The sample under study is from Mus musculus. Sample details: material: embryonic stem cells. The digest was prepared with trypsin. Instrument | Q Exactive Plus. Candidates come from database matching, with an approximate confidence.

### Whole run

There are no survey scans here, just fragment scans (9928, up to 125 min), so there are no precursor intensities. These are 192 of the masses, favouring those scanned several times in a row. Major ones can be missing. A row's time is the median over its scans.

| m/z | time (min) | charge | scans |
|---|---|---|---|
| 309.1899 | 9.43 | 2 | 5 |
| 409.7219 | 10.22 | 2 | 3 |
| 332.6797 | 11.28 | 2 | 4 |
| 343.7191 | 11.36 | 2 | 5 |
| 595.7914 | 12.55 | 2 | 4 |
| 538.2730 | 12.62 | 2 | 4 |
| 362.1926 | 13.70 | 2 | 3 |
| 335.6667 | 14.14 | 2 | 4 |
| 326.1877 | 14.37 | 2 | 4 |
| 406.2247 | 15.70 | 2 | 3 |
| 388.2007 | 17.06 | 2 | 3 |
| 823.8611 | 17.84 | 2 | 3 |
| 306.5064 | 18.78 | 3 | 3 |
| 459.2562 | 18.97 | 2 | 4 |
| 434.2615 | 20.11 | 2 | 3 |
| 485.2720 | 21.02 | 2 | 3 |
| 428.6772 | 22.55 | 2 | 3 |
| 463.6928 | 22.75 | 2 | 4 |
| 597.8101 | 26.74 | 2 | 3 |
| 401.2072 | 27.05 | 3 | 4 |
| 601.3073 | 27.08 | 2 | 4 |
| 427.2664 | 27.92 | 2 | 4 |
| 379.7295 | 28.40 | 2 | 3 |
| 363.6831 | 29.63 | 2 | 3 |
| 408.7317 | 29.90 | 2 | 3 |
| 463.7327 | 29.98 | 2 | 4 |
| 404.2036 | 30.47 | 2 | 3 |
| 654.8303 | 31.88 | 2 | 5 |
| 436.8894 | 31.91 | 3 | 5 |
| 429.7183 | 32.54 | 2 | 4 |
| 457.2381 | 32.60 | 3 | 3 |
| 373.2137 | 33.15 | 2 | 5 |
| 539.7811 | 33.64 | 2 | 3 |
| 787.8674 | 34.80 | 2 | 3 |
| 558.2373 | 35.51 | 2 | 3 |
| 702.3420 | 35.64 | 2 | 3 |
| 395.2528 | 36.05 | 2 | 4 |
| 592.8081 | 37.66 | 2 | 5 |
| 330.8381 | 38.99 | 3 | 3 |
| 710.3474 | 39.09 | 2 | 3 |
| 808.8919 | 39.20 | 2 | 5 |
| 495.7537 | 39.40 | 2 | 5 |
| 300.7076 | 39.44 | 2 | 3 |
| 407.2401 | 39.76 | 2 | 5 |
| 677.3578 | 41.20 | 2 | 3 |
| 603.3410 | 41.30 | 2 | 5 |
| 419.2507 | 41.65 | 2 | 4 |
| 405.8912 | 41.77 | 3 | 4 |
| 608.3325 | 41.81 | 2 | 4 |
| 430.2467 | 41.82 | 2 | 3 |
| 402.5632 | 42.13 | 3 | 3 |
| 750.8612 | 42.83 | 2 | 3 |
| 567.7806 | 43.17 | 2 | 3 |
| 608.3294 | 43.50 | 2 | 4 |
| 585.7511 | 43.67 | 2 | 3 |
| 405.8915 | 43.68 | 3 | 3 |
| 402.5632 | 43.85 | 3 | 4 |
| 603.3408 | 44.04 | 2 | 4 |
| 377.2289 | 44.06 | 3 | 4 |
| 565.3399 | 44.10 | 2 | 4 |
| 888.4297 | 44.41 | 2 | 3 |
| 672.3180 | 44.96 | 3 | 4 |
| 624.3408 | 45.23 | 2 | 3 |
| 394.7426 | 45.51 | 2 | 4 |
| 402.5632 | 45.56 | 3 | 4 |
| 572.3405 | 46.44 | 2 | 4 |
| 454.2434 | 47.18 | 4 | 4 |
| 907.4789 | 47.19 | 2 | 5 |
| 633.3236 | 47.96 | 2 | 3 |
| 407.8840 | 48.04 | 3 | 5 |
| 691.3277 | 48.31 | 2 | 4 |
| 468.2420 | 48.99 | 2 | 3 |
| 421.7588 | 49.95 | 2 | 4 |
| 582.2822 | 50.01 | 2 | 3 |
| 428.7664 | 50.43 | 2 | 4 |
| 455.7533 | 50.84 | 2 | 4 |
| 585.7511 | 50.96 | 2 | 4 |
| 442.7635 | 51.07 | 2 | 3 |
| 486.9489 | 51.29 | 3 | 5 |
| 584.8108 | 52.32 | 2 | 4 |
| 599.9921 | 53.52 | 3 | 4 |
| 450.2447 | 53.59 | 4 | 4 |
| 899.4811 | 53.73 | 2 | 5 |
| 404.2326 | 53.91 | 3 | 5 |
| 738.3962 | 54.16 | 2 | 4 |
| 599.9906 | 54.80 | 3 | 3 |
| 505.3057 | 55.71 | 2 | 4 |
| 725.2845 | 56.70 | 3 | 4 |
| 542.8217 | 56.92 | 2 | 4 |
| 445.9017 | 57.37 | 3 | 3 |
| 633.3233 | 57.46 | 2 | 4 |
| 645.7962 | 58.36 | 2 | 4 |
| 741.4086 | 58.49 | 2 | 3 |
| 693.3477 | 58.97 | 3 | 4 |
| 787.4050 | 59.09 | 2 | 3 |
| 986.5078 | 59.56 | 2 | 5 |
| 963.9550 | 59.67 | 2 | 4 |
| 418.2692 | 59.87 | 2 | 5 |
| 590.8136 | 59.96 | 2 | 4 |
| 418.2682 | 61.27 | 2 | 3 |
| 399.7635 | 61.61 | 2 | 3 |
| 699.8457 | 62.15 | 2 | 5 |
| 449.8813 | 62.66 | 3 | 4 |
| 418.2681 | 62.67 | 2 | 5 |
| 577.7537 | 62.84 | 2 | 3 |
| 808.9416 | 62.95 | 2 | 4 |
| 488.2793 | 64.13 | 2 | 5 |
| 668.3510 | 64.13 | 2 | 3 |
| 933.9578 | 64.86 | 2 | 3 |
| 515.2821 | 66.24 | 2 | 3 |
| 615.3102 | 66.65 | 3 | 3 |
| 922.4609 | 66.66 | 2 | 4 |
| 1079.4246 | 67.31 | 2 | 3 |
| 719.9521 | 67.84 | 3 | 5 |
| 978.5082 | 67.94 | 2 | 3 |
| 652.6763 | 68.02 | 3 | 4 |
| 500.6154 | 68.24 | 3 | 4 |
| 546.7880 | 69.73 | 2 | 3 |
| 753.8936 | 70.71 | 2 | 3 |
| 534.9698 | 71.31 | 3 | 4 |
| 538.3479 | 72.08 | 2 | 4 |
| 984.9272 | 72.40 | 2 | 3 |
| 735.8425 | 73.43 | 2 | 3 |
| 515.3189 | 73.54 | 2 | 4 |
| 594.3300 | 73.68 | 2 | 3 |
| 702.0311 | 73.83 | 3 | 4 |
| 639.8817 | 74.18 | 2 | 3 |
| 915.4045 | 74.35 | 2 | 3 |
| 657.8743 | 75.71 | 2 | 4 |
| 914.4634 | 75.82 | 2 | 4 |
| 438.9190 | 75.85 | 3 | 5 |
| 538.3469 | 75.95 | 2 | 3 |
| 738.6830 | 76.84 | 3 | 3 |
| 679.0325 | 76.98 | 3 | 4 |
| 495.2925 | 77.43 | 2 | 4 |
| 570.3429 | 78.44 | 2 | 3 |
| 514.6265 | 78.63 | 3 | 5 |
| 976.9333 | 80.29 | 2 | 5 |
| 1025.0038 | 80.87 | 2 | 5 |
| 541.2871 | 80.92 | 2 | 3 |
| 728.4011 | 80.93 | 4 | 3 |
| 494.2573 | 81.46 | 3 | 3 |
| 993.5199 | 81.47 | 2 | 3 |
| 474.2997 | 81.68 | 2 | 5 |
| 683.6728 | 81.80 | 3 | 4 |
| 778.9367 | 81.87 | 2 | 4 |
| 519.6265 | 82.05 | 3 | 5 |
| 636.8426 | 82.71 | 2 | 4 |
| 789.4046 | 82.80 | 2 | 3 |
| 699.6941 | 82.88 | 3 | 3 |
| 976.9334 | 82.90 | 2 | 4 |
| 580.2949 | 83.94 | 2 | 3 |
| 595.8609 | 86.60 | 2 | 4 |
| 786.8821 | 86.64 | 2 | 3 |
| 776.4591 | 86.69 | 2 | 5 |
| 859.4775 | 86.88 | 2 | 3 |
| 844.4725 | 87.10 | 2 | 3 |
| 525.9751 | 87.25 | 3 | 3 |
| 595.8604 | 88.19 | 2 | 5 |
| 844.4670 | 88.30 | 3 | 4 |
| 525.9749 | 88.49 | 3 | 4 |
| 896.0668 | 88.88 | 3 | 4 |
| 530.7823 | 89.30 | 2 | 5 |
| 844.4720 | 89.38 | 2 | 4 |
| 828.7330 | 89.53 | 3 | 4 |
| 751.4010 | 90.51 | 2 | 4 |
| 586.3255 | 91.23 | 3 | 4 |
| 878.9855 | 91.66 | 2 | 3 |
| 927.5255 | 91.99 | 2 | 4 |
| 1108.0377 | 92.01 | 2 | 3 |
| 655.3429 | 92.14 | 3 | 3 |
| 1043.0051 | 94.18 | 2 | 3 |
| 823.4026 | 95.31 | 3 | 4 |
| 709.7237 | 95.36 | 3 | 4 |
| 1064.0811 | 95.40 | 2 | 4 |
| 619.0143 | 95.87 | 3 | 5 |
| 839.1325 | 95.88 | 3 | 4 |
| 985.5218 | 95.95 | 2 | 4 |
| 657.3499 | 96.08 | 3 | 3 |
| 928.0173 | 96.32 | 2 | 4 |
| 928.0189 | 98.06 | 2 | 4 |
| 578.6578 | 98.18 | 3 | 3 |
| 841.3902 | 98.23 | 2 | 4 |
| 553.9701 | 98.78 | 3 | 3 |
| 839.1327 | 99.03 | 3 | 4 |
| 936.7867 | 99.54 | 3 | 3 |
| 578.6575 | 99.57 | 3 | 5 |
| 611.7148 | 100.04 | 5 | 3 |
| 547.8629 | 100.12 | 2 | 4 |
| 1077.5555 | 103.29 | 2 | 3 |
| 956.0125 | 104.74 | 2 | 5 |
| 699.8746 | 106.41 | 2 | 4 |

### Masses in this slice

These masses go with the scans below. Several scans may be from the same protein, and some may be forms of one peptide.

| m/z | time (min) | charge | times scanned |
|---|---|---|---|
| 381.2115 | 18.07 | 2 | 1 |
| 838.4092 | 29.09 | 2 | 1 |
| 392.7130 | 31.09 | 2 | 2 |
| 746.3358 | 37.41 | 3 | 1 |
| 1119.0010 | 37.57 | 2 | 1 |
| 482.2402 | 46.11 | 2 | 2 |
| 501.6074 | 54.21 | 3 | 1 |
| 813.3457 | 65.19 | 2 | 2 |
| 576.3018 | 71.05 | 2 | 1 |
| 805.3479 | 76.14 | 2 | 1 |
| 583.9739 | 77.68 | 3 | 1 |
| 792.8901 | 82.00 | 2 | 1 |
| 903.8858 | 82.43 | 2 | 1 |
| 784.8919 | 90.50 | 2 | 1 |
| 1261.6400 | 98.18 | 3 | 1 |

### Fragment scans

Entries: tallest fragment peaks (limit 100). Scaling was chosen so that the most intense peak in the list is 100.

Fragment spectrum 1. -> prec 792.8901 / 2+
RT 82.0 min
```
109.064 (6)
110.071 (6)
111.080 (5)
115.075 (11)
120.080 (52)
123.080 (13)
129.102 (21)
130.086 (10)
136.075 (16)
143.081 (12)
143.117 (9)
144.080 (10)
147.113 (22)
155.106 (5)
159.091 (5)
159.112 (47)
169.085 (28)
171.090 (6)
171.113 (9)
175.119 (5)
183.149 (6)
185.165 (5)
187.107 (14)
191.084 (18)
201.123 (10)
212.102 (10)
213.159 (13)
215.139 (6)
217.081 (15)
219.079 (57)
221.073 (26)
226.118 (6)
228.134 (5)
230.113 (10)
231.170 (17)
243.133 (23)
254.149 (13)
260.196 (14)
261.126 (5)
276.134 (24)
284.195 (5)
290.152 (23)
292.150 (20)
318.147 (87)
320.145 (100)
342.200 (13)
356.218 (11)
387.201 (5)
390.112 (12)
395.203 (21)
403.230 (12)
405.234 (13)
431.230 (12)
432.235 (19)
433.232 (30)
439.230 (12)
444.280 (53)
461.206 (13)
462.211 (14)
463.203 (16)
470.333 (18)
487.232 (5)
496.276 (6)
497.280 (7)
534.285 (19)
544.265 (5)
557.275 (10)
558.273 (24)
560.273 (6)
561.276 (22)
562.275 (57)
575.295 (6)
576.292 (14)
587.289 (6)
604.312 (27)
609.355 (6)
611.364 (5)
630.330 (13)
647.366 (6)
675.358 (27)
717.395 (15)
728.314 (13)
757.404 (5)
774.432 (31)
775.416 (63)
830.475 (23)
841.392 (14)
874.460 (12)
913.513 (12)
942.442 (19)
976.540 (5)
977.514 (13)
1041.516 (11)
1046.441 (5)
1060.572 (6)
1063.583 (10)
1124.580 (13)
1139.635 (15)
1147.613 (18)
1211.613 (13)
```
Peaks accounted for: 147.113 -> y1; 260.196 -> y2; 444.280 -> y4; 604.312 -> y5; 717.395 -> y6; 830.475 -> y7; 977.514 -> y8; 1124.580 -> y9; 1211.613 -> y10; 129.102 -> y1-H2O; 130.086 -> y1-NH3; 587.289 -> y5-NH3; 913.513 -> y8-CH4SO; 1147.613 -> y10-CH4SO; 120.080 -> imm. F
Proposed peptide: GSTQSFM[+15.9949]LLC[+57.0215]PSLK
How sure: secure
From: Pre-rRNA-processing protein TSR1 homolog (Tsr1, Q5SWD9)

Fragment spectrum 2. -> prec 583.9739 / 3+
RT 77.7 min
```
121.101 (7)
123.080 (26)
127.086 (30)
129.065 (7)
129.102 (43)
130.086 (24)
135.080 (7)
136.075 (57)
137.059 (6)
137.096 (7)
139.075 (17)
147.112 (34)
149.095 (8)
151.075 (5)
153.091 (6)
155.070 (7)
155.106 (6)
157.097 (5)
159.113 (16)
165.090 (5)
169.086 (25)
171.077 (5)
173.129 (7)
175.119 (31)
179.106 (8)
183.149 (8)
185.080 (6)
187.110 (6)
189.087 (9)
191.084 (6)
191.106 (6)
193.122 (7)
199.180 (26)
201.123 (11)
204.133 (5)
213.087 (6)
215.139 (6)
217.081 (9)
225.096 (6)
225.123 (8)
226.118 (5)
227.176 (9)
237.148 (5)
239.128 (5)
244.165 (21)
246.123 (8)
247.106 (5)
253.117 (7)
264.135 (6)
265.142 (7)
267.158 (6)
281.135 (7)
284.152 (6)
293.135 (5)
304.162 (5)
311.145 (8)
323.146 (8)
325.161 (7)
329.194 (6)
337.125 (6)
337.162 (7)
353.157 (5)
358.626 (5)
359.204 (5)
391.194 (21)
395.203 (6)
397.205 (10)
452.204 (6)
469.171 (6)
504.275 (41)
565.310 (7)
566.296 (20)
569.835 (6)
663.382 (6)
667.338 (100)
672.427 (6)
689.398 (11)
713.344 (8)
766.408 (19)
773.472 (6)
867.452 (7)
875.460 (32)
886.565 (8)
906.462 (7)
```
Peaks accounted for: 175.119 -> y1; 304.162 -> y2; 391.194 -> y3; 504.275 -> y4; 667.338 -> y5; 766.408 -> y6; 867.452 -> y7; 227.176 -> b2; 713.344 -> b6; 906.462 -> y8-H2O; 199.180 -> a2; 136.075 -> imm. Y
Proposed peptide: LLQNEDLGTVYLSER
How sure: secure
From: Pre-rRNA-processing protein TSR1 homolog (Tsr1, Q5SWD9)

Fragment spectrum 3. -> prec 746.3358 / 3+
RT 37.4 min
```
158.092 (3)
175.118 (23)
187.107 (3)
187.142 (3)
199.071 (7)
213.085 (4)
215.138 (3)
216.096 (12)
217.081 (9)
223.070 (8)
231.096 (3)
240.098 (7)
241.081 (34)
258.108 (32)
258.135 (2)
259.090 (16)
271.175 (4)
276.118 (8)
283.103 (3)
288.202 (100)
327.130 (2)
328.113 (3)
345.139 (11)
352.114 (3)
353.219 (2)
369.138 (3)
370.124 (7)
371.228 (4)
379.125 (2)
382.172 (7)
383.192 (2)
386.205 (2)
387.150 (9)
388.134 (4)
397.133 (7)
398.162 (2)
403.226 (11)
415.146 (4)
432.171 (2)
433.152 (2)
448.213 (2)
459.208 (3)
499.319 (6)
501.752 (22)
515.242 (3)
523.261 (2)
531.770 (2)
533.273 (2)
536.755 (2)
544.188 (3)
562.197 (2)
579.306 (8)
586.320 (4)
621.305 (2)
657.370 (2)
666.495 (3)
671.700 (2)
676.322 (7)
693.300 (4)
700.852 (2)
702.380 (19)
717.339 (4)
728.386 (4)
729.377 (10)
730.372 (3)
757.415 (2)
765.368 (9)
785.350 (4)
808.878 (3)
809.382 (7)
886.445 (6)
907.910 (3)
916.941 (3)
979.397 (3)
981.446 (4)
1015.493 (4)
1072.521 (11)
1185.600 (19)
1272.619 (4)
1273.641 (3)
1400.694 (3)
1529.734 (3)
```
Peaks accounted for: 276.118 -> y2; 371.228 -> b3; 499.319 -> b4; 757.415 -> b6; 886.445 -> b7; 1015.493 -> b8; 1072.521 -> b9; 536.755 -> b9++; 1185.600 -> b10; 1272.619 -> b11; 1400.694 -> b12; 700.852 -> b12++; 1529.734 -> b13; 765.368 -> b13++; 808.878 -> b14++; 916.941 -> b16++; 981.446 -> b17++; 258.108 -> y2-H2O; 259.090 -> y2-NH3; 387.150 -> y3-H2O; 388.134 -> y3-NH3; 353.219 -> b3-H2O; 907.910 -> b16-H2O++; 327.130 -> SQE-H2O internal; 345.139 -> SQE internal; 386.205 -> GISQ internal; 432.171 -> SQES internal
Proposed peptide: KLEKEEEEGISQESSEEEQ
How sure: secure
From: High mobility group protein HMG-I/HMG-Y (Hmga1, P17095)

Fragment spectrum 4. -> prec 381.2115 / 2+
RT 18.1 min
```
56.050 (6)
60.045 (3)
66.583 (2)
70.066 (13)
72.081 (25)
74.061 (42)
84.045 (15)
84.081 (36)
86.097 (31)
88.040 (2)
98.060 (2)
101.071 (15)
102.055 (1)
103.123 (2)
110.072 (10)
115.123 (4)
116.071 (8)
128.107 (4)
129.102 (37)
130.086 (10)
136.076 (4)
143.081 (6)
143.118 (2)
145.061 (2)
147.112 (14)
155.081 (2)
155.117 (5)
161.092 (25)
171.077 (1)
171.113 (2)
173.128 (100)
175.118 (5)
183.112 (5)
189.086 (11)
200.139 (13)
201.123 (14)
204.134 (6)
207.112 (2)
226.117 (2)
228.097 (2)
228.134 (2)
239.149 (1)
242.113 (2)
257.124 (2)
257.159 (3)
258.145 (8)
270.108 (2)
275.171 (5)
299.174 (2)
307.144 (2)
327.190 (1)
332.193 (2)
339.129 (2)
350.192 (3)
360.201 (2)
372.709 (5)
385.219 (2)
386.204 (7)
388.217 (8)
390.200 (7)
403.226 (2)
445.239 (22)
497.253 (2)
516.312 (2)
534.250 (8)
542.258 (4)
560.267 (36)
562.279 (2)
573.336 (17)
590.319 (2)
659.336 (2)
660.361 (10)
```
Peaks accounted for: 147.112 -> y1; 275.171 -> y2; 403.226 -> y3; 516.312 -> y4; 573.336 -> y5; 660.361 -> y6; 189.086 -> b2; 129.102 -> y1-H2O; 130.086 -> y1-NH3; 257.159 -> y2-H2O; 258.145 -> y2-NH3; 385.219 -> y3-H2O; 386.204 -> y3-NH3; 171.077 -> b2-H2O; 228.097 -> b3-H2O; 74.061 -> a1; 161.092 -> a2; 60.045 -> imm. S; 84.045 -> imm. Q-NH3; 84.081 -> imm. K-NH3; 86.097 -> imm. L/I; 101.071 -> imm. Q
Proposed peptide: TSGLQQK
How sure: secure
From: Mortality factor 4-like protein 1 (Morf4l1, P60762)
Likely co-fragmented peptide: TVDGPSGK/2 at m/z 380.70, with 201.123 -> b2; 204.134 -> y2; 388.217 -> y4; 445.239 -> y5; 560.267 -> y6; 659.336 -> y7

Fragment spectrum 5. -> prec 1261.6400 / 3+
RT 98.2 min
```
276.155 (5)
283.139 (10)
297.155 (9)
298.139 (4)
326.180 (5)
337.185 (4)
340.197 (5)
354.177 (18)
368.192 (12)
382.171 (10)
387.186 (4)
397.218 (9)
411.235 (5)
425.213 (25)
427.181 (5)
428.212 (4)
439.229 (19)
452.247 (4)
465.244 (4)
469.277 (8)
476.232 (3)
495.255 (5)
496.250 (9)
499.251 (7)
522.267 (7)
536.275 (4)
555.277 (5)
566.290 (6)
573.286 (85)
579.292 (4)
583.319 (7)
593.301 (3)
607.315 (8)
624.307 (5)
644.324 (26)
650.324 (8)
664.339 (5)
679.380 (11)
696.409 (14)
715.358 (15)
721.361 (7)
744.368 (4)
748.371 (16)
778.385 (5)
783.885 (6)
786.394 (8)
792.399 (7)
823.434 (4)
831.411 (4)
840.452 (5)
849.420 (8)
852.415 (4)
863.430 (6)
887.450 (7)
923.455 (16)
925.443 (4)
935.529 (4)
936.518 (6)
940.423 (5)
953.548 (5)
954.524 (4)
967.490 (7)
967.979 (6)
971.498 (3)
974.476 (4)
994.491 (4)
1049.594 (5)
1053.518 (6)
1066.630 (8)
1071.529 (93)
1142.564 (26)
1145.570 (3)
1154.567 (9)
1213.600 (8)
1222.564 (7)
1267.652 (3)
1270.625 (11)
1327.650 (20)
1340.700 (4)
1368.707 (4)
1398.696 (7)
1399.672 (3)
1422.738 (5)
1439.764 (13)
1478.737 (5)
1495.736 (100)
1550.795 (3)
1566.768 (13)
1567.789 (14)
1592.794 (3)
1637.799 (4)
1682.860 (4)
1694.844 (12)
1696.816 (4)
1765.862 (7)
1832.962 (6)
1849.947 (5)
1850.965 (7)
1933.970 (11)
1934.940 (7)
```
Peaks accounted for: none
Proposed peptide: unassigned

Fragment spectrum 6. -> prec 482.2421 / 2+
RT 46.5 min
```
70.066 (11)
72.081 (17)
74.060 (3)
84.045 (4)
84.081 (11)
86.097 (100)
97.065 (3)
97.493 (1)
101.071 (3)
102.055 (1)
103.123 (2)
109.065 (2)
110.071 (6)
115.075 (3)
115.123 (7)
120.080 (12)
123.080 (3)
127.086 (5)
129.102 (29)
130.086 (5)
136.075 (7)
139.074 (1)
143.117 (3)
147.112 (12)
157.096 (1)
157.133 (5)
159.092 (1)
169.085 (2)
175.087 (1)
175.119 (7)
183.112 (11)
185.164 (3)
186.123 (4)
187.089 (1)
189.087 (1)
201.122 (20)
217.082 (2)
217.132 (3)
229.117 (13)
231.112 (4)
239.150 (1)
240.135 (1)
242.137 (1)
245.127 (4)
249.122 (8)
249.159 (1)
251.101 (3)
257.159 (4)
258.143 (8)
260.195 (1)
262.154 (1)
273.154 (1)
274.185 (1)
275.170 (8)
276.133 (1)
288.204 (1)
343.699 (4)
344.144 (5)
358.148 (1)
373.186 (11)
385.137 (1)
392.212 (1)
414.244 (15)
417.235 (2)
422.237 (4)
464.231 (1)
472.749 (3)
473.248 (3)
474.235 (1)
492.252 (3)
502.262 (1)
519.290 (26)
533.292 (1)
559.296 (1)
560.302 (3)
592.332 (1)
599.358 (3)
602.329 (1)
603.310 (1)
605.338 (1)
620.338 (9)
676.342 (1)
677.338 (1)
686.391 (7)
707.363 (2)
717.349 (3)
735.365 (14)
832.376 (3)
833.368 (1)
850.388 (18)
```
Peaks accounted for: 147.112 -> y1; 275.170 -> y2; 422.237 -> y3; 519.290 -> y4; 620.338 -> y5; 735.365 -> y6; 850.388 -> y7; 229.117 -> b2; 344.144 -> b3; 129.102 -> y1-H2O; 130.086 -> y1-NH3; 257.159 -> y2-H2O; 258.143 -> y2-NH3; 502.262 -> y4-NH3; 602.329 -> y5-H2O; 603.310 -> y5-NH3; 717.349 -> y6-H2O; 832.376 -> y7-H2O; 833.368 -> y7-NH3; 201.122 -> a2; 189.087 -> DT-CO internal; 217.082 -> DT internal; 217.132 -> PF-CO internal; 245.127 -> PF internal; 276.133 -> FQ internal; 373.186 -> PFQ internal; 474.235 -> TPFQ internal; 70.066 -> imm. P; 74.060 -> imm. T; 84.045 -> imm. Q-NH3; 84.081 -> imm. K-NH3; 86.097 -> imm. L/I; 101.071 -> imm. Q; 120.080 -> imm. F
Proposed peptide: LDDTPFQK
How sure: secure
From: 18S rRNA aminocarboxypropyltransferase (Tsr3, Q5HZH2)

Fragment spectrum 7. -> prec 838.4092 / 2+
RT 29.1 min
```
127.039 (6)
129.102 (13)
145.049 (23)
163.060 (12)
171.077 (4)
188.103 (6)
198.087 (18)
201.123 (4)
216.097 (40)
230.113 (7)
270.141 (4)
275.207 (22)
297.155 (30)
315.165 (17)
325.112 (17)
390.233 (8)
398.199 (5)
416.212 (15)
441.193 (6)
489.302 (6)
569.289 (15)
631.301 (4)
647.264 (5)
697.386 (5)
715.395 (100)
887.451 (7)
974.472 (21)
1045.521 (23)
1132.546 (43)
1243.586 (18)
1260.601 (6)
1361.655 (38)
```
Peaks accounted for: 275.207 -> y2; 390.233 -> y3; 489.302 -> y4; 715.395 -> y6; 887.451 -> y8; 974.472 -> y9; 1045.521 -> y10; 1132.546 -> y11; 1260.601 -> y12; 1361.655 -> y13; 216.097 -> b2; 315.165 -> b3; 416.212 -> b4; 631.301 -> b6; 129.102 -> y1-H2O; 697.386 -> y6-H2O; 1243.586 -> y12-NH3; 198.087 -> b2-H2O; 297.155 -> b3-H2O; 398.199 -> b4-H2O; 188.103 -> a2; 201.123 -> TV internal; 230.113 -> TQ internal; 441.193 -> DPEV internal; 569.289 -> PEVDK internal
Proposed peptide: NTVTQSASGDPEVDKK
How sure: secure
From: Eukaryotic translation initiation factor 2A (Eif2a, Q8BJW6)

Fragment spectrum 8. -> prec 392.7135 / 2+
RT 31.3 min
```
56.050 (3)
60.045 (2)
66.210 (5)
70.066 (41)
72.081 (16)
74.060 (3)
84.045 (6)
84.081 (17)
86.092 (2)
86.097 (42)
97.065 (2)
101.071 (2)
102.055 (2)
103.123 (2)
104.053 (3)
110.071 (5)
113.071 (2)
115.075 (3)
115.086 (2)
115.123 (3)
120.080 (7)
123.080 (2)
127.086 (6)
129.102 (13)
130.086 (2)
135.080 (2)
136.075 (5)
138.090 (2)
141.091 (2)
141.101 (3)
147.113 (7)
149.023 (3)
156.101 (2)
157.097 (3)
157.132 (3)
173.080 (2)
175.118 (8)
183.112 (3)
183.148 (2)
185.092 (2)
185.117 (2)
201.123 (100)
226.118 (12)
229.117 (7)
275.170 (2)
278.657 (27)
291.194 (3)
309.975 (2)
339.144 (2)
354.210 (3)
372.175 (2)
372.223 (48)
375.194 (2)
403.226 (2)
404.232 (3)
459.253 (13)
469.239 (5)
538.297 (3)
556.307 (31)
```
Peaks accounted for: 147.113 -> y1; 275.170 -> y2; 372.223 -> y3; 459.253 -> y4; 556.307 -> y5; 278.657 -> y5++; 229.117 -> b2; 129.102 -> y1-H2O; 130.086 -> y1-NH3; 354.210 -> y3-H2O; 538.297 -> y5-H2O; 201.123 -> a2; 157.097 -> PS-CO internal; 185.092 -> PS internal; 226.118 -> PQ internal; 60.045 -> imm. S; 70.066 -> imm. P; 84.045 -> imm. Q-NH3; 84.081 -> imm. K-NH3; 86.097 -> imm. L/I; 101.071 -> imm. Q
Proposed peptide: DLPSPQK
How sure: secure
From: Immunoglobulin heavy constant mu (Ighm, P01872)

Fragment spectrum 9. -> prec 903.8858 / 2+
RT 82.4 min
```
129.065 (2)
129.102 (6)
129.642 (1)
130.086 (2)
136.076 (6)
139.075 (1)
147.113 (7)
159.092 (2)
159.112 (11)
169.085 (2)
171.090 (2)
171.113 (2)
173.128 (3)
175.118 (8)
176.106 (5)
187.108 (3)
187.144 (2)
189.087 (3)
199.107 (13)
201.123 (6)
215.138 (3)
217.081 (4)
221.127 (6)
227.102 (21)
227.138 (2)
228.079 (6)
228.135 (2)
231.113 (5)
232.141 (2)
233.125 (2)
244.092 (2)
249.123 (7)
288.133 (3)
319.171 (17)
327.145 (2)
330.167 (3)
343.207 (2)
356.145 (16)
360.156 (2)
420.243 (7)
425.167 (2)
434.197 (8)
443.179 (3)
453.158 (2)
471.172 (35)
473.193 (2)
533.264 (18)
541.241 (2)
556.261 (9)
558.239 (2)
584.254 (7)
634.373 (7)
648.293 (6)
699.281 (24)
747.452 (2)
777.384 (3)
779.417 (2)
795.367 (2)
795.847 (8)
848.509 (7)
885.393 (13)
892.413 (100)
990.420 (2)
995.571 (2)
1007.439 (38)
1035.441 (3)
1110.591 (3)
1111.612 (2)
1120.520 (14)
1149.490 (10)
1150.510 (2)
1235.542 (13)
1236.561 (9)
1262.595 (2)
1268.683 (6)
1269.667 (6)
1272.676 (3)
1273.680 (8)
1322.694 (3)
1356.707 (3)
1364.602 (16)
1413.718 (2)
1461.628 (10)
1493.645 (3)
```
Peaks accounted for: 175.118 -> y1; 232.141 -> y2; 319.171 -> y3; 434.197 -> y4; 533.264 -> y5; 648.293 -> y6; 795.367 -> y7; 892.413 -> y8; 1007.439 -> y9; 1120.520 -> y10; 1235.542 -> y11; 1364.602 -> y12; 1493.645 -> y13; 795.847 -> y14++; 217.081 -> b2; 443.179 -> b4; 990.420 -> y9-NH3; 425.167 -> b4-H2O; 189.087 -> a2; 171.113 -> TP-CO internal; 199.107 -> TP internal; 227.102 -> PE internal; 356.145 -> PEE internal; 360.156 -> DPF internal; 471.172 -> PEED internal; 584.254 -> PEEDI internal; 699.281 -> PEEDID internal
Proposed peptide: DTPEEDIDPFDVDSGR
How sure: secure
From: 18S rRNA aminocarboxypropyltransferase (Tsr3, Q5HZH2)

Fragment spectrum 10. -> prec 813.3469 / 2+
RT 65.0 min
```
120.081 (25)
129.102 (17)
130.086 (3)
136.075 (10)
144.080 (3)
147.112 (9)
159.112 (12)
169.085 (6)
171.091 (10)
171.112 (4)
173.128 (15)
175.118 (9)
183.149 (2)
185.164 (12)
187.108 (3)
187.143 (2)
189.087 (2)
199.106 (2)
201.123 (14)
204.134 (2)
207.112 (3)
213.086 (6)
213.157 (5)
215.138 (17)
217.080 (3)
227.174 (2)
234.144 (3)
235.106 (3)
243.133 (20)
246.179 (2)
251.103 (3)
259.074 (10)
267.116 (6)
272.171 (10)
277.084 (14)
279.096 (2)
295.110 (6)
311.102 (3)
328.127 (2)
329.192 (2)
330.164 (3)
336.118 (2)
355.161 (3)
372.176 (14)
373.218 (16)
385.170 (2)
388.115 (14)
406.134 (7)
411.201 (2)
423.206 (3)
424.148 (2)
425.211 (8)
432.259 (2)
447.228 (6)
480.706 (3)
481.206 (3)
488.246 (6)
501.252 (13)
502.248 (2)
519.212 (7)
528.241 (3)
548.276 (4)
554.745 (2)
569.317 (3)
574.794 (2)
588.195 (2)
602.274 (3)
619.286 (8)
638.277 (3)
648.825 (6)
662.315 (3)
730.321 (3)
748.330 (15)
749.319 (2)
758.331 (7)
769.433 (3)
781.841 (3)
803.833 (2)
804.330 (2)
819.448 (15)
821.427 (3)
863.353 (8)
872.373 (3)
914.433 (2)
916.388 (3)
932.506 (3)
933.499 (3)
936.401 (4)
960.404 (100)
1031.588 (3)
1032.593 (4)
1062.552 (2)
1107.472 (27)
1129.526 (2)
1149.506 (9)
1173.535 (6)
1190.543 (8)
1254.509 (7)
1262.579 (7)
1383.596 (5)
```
Peaks accounted for: 175.118 -> y1; 272.171 -> y2; 373.218 -> y3; 488.246 -> y4; 619.286 -> y5; 748.330 -> y6; 863.353 -> y7; 960.404 -> y8; 480.706 -> y8++; 1107.472 -> y9; 1254.509 -> y10; 243.133 -> b2; 372.176 -> b3; 519.212 -> b4; 730.321 -> y6-H2O; 215.138 -> a2; 804.330 -> p-H2O++; 171.112 -> TP-CO internal; 189.087 -> DT-CO internal; 199.106 -> TP internal; 213.086 -> PD internal; 217.080 -> DT internal; 259.074 -> EM[+15.9949]-H2O internal; 267.116 -> M[+15.9949]F-CO internal; 277.084 -> EM[+15.9949] internal; 295.110 -> M[+15.9949]F internal; 588.195 -> PDEMD internal; 120.081 -> imm. F; 481.206 -> y8++ iso1
Proposed peptide: LEEM[+15.9949]FPDEMDTPR
How sure: secure
From: Pre-rRNA-processing protein TSR1 homolog (Tsr1, Q5SWD9)

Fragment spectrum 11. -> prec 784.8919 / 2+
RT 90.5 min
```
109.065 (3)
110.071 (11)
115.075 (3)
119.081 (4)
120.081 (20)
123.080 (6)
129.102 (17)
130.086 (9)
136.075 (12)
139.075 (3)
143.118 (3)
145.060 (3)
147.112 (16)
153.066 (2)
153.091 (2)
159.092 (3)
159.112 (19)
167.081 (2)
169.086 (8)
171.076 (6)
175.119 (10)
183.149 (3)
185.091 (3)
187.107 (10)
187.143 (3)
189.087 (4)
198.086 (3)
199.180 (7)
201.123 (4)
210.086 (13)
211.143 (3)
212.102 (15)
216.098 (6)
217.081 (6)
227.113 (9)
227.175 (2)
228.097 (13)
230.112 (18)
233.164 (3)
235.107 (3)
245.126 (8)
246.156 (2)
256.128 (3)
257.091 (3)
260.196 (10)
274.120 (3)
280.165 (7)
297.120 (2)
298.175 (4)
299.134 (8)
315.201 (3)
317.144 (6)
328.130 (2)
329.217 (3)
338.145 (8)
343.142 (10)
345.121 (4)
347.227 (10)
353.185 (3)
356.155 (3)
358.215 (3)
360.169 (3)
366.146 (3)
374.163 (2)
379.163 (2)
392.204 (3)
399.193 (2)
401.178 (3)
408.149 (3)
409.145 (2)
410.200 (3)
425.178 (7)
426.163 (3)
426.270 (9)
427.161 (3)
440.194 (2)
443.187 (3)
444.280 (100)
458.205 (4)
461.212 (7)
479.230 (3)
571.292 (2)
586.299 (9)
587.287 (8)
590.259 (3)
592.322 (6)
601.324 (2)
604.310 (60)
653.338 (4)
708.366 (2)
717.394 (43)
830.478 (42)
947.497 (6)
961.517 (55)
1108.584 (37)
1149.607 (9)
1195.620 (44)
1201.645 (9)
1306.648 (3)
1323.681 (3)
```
Relative to scan 1, this peptide measures about 16.00 Da lighter. Recurring here: that scan's y1, y2, y4, y5, y6 and y7. Moved by the same mass: that scan's y8 to 961.517, y9 to 1108.584, y10 to 1195.620.
Peaks accounted for: 147.112 -> y1; 260.196 -> y2; 347.227 -> y3; 444.280 -> y4; 604.310 -> y5; 717.394 -> y6; 830.478 -> y7; 961.517 -> y8; 1108.584 -> y9; 1195.620 -> y10; 1323.681 -> y11; 145.060 -> b2; 374.163 -> b4; 129.102 -> y1-H2O; 130.086 -> y1-NH3; 329.217 -> y3-H2O; 426.270 -> y4-H2O; 586.299 -> y5-H2O; 587.287 -> y5-NH3; 1306.648 -> y11-NH3; 653.338 -> y11-H2O++; 228.097 -> b3-H2O; 356.155 -> b4-H2O; 443.187 -> b5-H2O; 590.259 -> b6-H2O; 167.081 -> PS-H2O internal; 171.076 -> ST-H2O internal; 185.091 -> PS internal; 189.087 -> ST internal; 198.086 -> QS-H2O internal; 199.180 -> LL-CO internal; 201.123 -> SL internal; 212.102 -> TQ-H2O internal; 216.098 -> QS internal; 227.175 -> LL internal; 230.112 -> TQ internal; 235.107 -> SF internal; 274.120 -> LC[+57.0215] internal; 280.165 -> PSL-H2O internal; 298.175 -> PSL internal; 299.134 -> STQ-H2O internal; 317.144 -> STQ internal; 345.121 -> C[+57.0215]PS internal; 358.215 -> MLL internal; 366.146 -> SFM internal; 458.205 -> LC[+57.0215]PS internal; 479.230 -> SFML internal; 120.081 -> imm. F
Proposed peptide: GSTQSFMLLC[+57.0215]PSLK
How sure: secure
From: Pre-rRNA-processing protein TSR1 homolog (Tsr1, Q5SWD9)

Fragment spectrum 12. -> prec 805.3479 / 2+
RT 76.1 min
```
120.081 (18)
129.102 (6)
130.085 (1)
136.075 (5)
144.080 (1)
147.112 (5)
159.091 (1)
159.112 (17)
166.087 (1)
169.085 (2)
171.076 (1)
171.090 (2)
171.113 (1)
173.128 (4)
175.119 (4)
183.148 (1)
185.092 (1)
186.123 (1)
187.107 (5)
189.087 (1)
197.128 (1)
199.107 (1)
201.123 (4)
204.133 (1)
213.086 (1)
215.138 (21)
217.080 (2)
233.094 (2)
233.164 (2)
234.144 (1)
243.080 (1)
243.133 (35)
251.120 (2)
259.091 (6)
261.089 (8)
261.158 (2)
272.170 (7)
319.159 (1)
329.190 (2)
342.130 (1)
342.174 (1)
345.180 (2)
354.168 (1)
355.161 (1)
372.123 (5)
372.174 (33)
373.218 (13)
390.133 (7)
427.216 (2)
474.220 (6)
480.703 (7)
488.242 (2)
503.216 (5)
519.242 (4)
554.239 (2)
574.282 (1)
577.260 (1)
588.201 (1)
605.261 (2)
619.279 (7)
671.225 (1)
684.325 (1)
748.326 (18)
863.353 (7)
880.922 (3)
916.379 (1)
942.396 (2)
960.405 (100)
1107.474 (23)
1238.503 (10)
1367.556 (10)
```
Relative to scan 10, this peptide measures about 16.00 Da lighter. Shared peaks include that scan's y3, y4, y5, y6, y7, y8, y8++ and y9. Moved by the same mass: that scan's b4 to 503.216, y10 to 1238.503.
Peaks accounted for: 175.119 -> y1; 272.170 -> y2; 373.218 -> y3; 488.242 -> y4; 619.279 -> y5; 748.326 -> y6; 863.353 -> y7; 960.405 -> y8; 480.703 -> y8++; 1107.474 -> y9; 554.239 -> y9++; 1238.503 -> y10; 1367.556 -> y11; 243.133 -> b2; 372.174 -> b3; 503.216 -> b4; 942.396 -> y8-H2O; 354.168 -> b3-H2O; 215.138 -> a2; 171.113 -> TP-CO internal; 185.092 -> PD-CO internal; 189.087 -> DT-CO internal; 199.107 -> TP internal; 213.086 -> PD internal; 217.080 -> DT internal; 233.094 -> EM-CO internal; 243.080 -> EM-H2O internal; 259.091 -> EE internal; 261.089 -> EM internal; 342.130 -> PDE internal; 372.123 -> EEM-H2O internal; 390.133 -> EEM internal; 120.081 -> imm. F
Proposed peptide: LEEMFPDEMDTPR
How sure: secure
From: Pre-rRNA-processing protein TSR1 homolog (Tsr1, Q5SWD9)

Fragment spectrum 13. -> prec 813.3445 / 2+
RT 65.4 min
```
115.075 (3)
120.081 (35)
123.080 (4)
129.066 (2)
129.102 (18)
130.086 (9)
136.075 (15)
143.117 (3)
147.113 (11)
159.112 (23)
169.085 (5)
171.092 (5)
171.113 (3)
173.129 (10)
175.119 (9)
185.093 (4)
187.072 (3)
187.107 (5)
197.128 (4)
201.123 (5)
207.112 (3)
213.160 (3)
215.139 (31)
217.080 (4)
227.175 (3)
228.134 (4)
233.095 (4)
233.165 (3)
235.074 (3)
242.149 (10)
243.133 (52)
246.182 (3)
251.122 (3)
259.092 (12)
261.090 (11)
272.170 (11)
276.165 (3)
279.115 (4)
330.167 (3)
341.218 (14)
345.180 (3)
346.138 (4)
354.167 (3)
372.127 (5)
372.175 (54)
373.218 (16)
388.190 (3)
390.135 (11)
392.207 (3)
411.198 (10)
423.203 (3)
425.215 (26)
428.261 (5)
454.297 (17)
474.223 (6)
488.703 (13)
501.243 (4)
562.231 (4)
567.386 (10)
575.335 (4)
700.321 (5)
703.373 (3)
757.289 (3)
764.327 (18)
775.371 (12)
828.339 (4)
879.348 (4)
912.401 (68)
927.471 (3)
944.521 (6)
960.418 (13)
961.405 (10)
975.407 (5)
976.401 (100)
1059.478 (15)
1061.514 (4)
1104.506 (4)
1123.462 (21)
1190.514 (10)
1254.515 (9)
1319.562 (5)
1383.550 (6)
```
Same precursor as scan 10 and at about the same time. A modification may sit on another residue here, which would move the fragments between the two sites. Shared peaks include that scan's b2, b3, y1, y2, y3 and y10.
Peaks accounted for: 175.119 -> y1; 272.170 -> y2; 373.218 -> y3; 764.327 -> y6; 879.348 -> y7; 976.401 -> y8; 488.703 -> y8++; 1123.462 -> y9; 562.231 -> y9++; 1254.515 -> y10; 1383.550 -> y11; 243.133 -> b2; 372.175 -> b3; 700.321 -> y6-CH4SO; 912.401 -> y8-CH4SO; 1190.514 -> y10-CH4SO; 354.167 -> b3-H2O; 215.139 -> a2; 217.080 -> DT internal; 233.095 -> EM-CO internal; 251.122 -> MF-CO internal; 259.092 -> EE internal; 261.090 -> EM internal; 279.115 -> MF internal; 390.135 -> EEM internal; 120.081 -> imm. F
Proposed peptide: LEEMFPDEM[+15.9949]DTPR
How sure: secure
From: Pre-rRNA-processing protein TSR1 homolog (Tsr1, Q5SWD9)

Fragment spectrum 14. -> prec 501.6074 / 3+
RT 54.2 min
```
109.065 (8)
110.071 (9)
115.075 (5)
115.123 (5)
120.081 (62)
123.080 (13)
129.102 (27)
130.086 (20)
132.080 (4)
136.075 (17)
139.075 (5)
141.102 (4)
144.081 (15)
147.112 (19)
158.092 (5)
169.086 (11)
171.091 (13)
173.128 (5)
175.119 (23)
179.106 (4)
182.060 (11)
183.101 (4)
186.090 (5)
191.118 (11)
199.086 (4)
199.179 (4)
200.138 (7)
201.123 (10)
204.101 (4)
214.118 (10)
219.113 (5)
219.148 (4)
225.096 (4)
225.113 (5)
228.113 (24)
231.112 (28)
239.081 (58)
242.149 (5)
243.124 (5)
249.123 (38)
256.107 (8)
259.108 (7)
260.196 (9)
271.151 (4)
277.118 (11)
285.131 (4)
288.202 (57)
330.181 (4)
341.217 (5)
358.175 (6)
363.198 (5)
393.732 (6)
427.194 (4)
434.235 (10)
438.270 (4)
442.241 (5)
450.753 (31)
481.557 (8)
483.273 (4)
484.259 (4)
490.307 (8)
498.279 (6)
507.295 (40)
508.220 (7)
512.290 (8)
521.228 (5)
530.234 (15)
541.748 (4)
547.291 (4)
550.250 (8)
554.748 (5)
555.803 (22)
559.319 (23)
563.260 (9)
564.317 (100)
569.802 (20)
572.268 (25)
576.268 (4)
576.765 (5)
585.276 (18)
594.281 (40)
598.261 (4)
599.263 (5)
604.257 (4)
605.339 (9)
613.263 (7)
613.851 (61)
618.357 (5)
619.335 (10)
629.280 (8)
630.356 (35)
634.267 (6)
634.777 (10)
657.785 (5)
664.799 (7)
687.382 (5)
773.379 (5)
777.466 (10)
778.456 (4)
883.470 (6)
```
Peaks accounted for: 175.119 -> y1; 363.198 -> y3; 434.235 -> y4; 630.356 -> y6; 393.732 -> y7++; 450.753 -> y8++; 507.295 -> y9++; 564.317 -> y10++; 613.851 -> y11++; 687.382 -> y12++; 277.118 -> b2; 158.092 -> y1-NH3; 883.470 -> y8-NH3; 442.241 -> y8-NH3++; 555.803 -> y10-NH3++; 605.339 -> y11-NH3++; 259.108 -> b2-H2O; 358.175 -> b3-H2O; 249.123 -> a2; 498.279 -> NLNR internal; 120.081 -> imm. F
Proposed peptide: EFVNLNRPVASTR
How sure: secure
From: 18S rRNA aminocarboxypropyltransferase (Tsr3, Q5HZH2)

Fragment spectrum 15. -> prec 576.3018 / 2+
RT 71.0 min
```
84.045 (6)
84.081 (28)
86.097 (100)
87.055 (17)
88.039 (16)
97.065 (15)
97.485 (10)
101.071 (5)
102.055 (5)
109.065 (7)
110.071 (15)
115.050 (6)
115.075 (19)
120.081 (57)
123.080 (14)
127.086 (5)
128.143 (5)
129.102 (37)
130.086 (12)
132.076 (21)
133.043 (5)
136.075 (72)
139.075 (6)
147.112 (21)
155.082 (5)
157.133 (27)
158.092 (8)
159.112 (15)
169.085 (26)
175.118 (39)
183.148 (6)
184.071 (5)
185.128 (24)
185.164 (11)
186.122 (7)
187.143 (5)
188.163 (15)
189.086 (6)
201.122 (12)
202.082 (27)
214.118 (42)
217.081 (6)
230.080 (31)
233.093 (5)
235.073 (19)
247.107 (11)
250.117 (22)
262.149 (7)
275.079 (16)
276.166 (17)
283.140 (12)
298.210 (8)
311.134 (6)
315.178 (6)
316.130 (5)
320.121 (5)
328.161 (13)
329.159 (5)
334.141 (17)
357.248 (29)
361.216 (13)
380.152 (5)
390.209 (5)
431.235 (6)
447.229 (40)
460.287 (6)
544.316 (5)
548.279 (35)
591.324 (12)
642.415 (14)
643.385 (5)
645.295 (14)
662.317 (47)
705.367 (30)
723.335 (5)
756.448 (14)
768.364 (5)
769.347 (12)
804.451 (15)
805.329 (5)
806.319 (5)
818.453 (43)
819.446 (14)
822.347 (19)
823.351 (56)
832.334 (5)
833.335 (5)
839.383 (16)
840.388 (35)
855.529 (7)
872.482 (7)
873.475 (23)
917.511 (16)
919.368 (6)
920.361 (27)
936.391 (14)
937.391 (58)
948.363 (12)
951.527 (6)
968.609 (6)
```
Peaks accounted for: 175.118 -> y1; 262.149 -> y2; 361.216 -> y3; 460.287 -> y4; 591.324 -> y5; 705.367 -> y6; 818.453 -> y7; 917.511 -> y8; 235.073 -> b2; 334.141 -> b3; 447.229 -> b4; 158.092 -> y1-NH3; 316.130 -> b3-H2O; 86.097 -> imm. L/I; 87.055 -> imm. N
Proposed peptide: M[+15.9949]SVLNMVVSR
How sure: secure
From: Pre-rRNA-processing protein TSR1 homolog (Tsr1, Q5SWD9)

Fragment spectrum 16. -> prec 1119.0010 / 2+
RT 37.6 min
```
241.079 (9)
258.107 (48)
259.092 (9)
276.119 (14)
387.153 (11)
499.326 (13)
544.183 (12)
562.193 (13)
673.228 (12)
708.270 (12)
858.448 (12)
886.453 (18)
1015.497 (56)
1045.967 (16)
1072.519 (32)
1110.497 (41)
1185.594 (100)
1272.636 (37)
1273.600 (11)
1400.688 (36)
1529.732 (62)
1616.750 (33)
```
Same neutral mass as scan 3, in a different charge state and at about the same time. Recurring here: that scan's b7, b8, b9, b10, b11, b12, b13 and y2.
Peaks accounted for: 276.119 -> y2; 708.270 -> y6; 499.326 -> b4; 886.453 -> b7; 1015.497 -> b8; 1072.519 -> b9; 1185.594 -> b10; 1272.636 -> b11; 1400.688 -> b12; 1529.732 -> b13; 1616.750 -> b14; 1045.967 -> b18++; 258.107 -> y2-H2O; 259.092 -> y2-NH3; 387.153 -> y3-H2O; 1110.497 -> p-NH3++
Proposed peptide: KLEKEEEEGISQESSEEEQ
How sure: secure
From: High mobility group protein HMG-I/HMG-Y (Hmga1, P17095)

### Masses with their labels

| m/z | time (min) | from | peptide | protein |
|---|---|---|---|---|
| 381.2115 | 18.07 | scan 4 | TSGLQQK | Morf4l1 |
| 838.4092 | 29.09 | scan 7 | NTVTQSASGDPEVDKK | Eif2a |
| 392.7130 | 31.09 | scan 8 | DLPSPQK | Ighm |
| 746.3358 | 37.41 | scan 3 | KLEKEEEEGISQESSEEEQ | Hmga1 |
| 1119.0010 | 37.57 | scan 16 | KLEKEEEEGISQESSEEEQ | Hmga1 |
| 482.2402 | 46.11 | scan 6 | LDDTPFQK | Tsr3 |
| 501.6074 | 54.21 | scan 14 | EFVNLNRPVASTR | Tsr3 |
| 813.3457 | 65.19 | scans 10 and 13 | LEEM[+15.9949]FPDEMDTPR | Tsr1 |
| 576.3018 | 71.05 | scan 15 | M[+15.9949]SVLNMVVSR | Tsr1 |
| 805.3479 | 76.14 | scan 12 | LEEMFPDEMDTPR | Tsr1 |
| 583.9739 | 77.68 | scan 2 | LLQNEDLGTVYLSER | Tsr1 |
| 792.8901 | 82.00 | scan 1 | GSTQSFM[+15.9949]LLC[+57.0215]PSLK | Tsr1 |
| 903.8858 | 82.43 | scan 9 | DTPEEDIDPFDVDSGR | Tsr3 |
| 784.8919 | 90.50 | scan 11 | GSTQSFMLLC[+57.0215]PSLK | Tsr1 |
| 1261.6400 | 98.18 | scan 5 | unassigned | - |

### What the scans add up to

- Scans 1, 2, 10, 11, 12, 13 and 15: 4 peptides of Pre-rRNA-processing protein TSR1 homolog (Tsr1, Q5SWD9). These scans cover residues 102-130, 479-491 and 590-599 of its 803 residues.
- Scans 6, 9 and 14: 3 peptides of 18S rRNA aminocarboxypropyltransferase (Tsr3, Q5HZH2). These scans cover residues 129-136 and 227-255 of its 323 residues.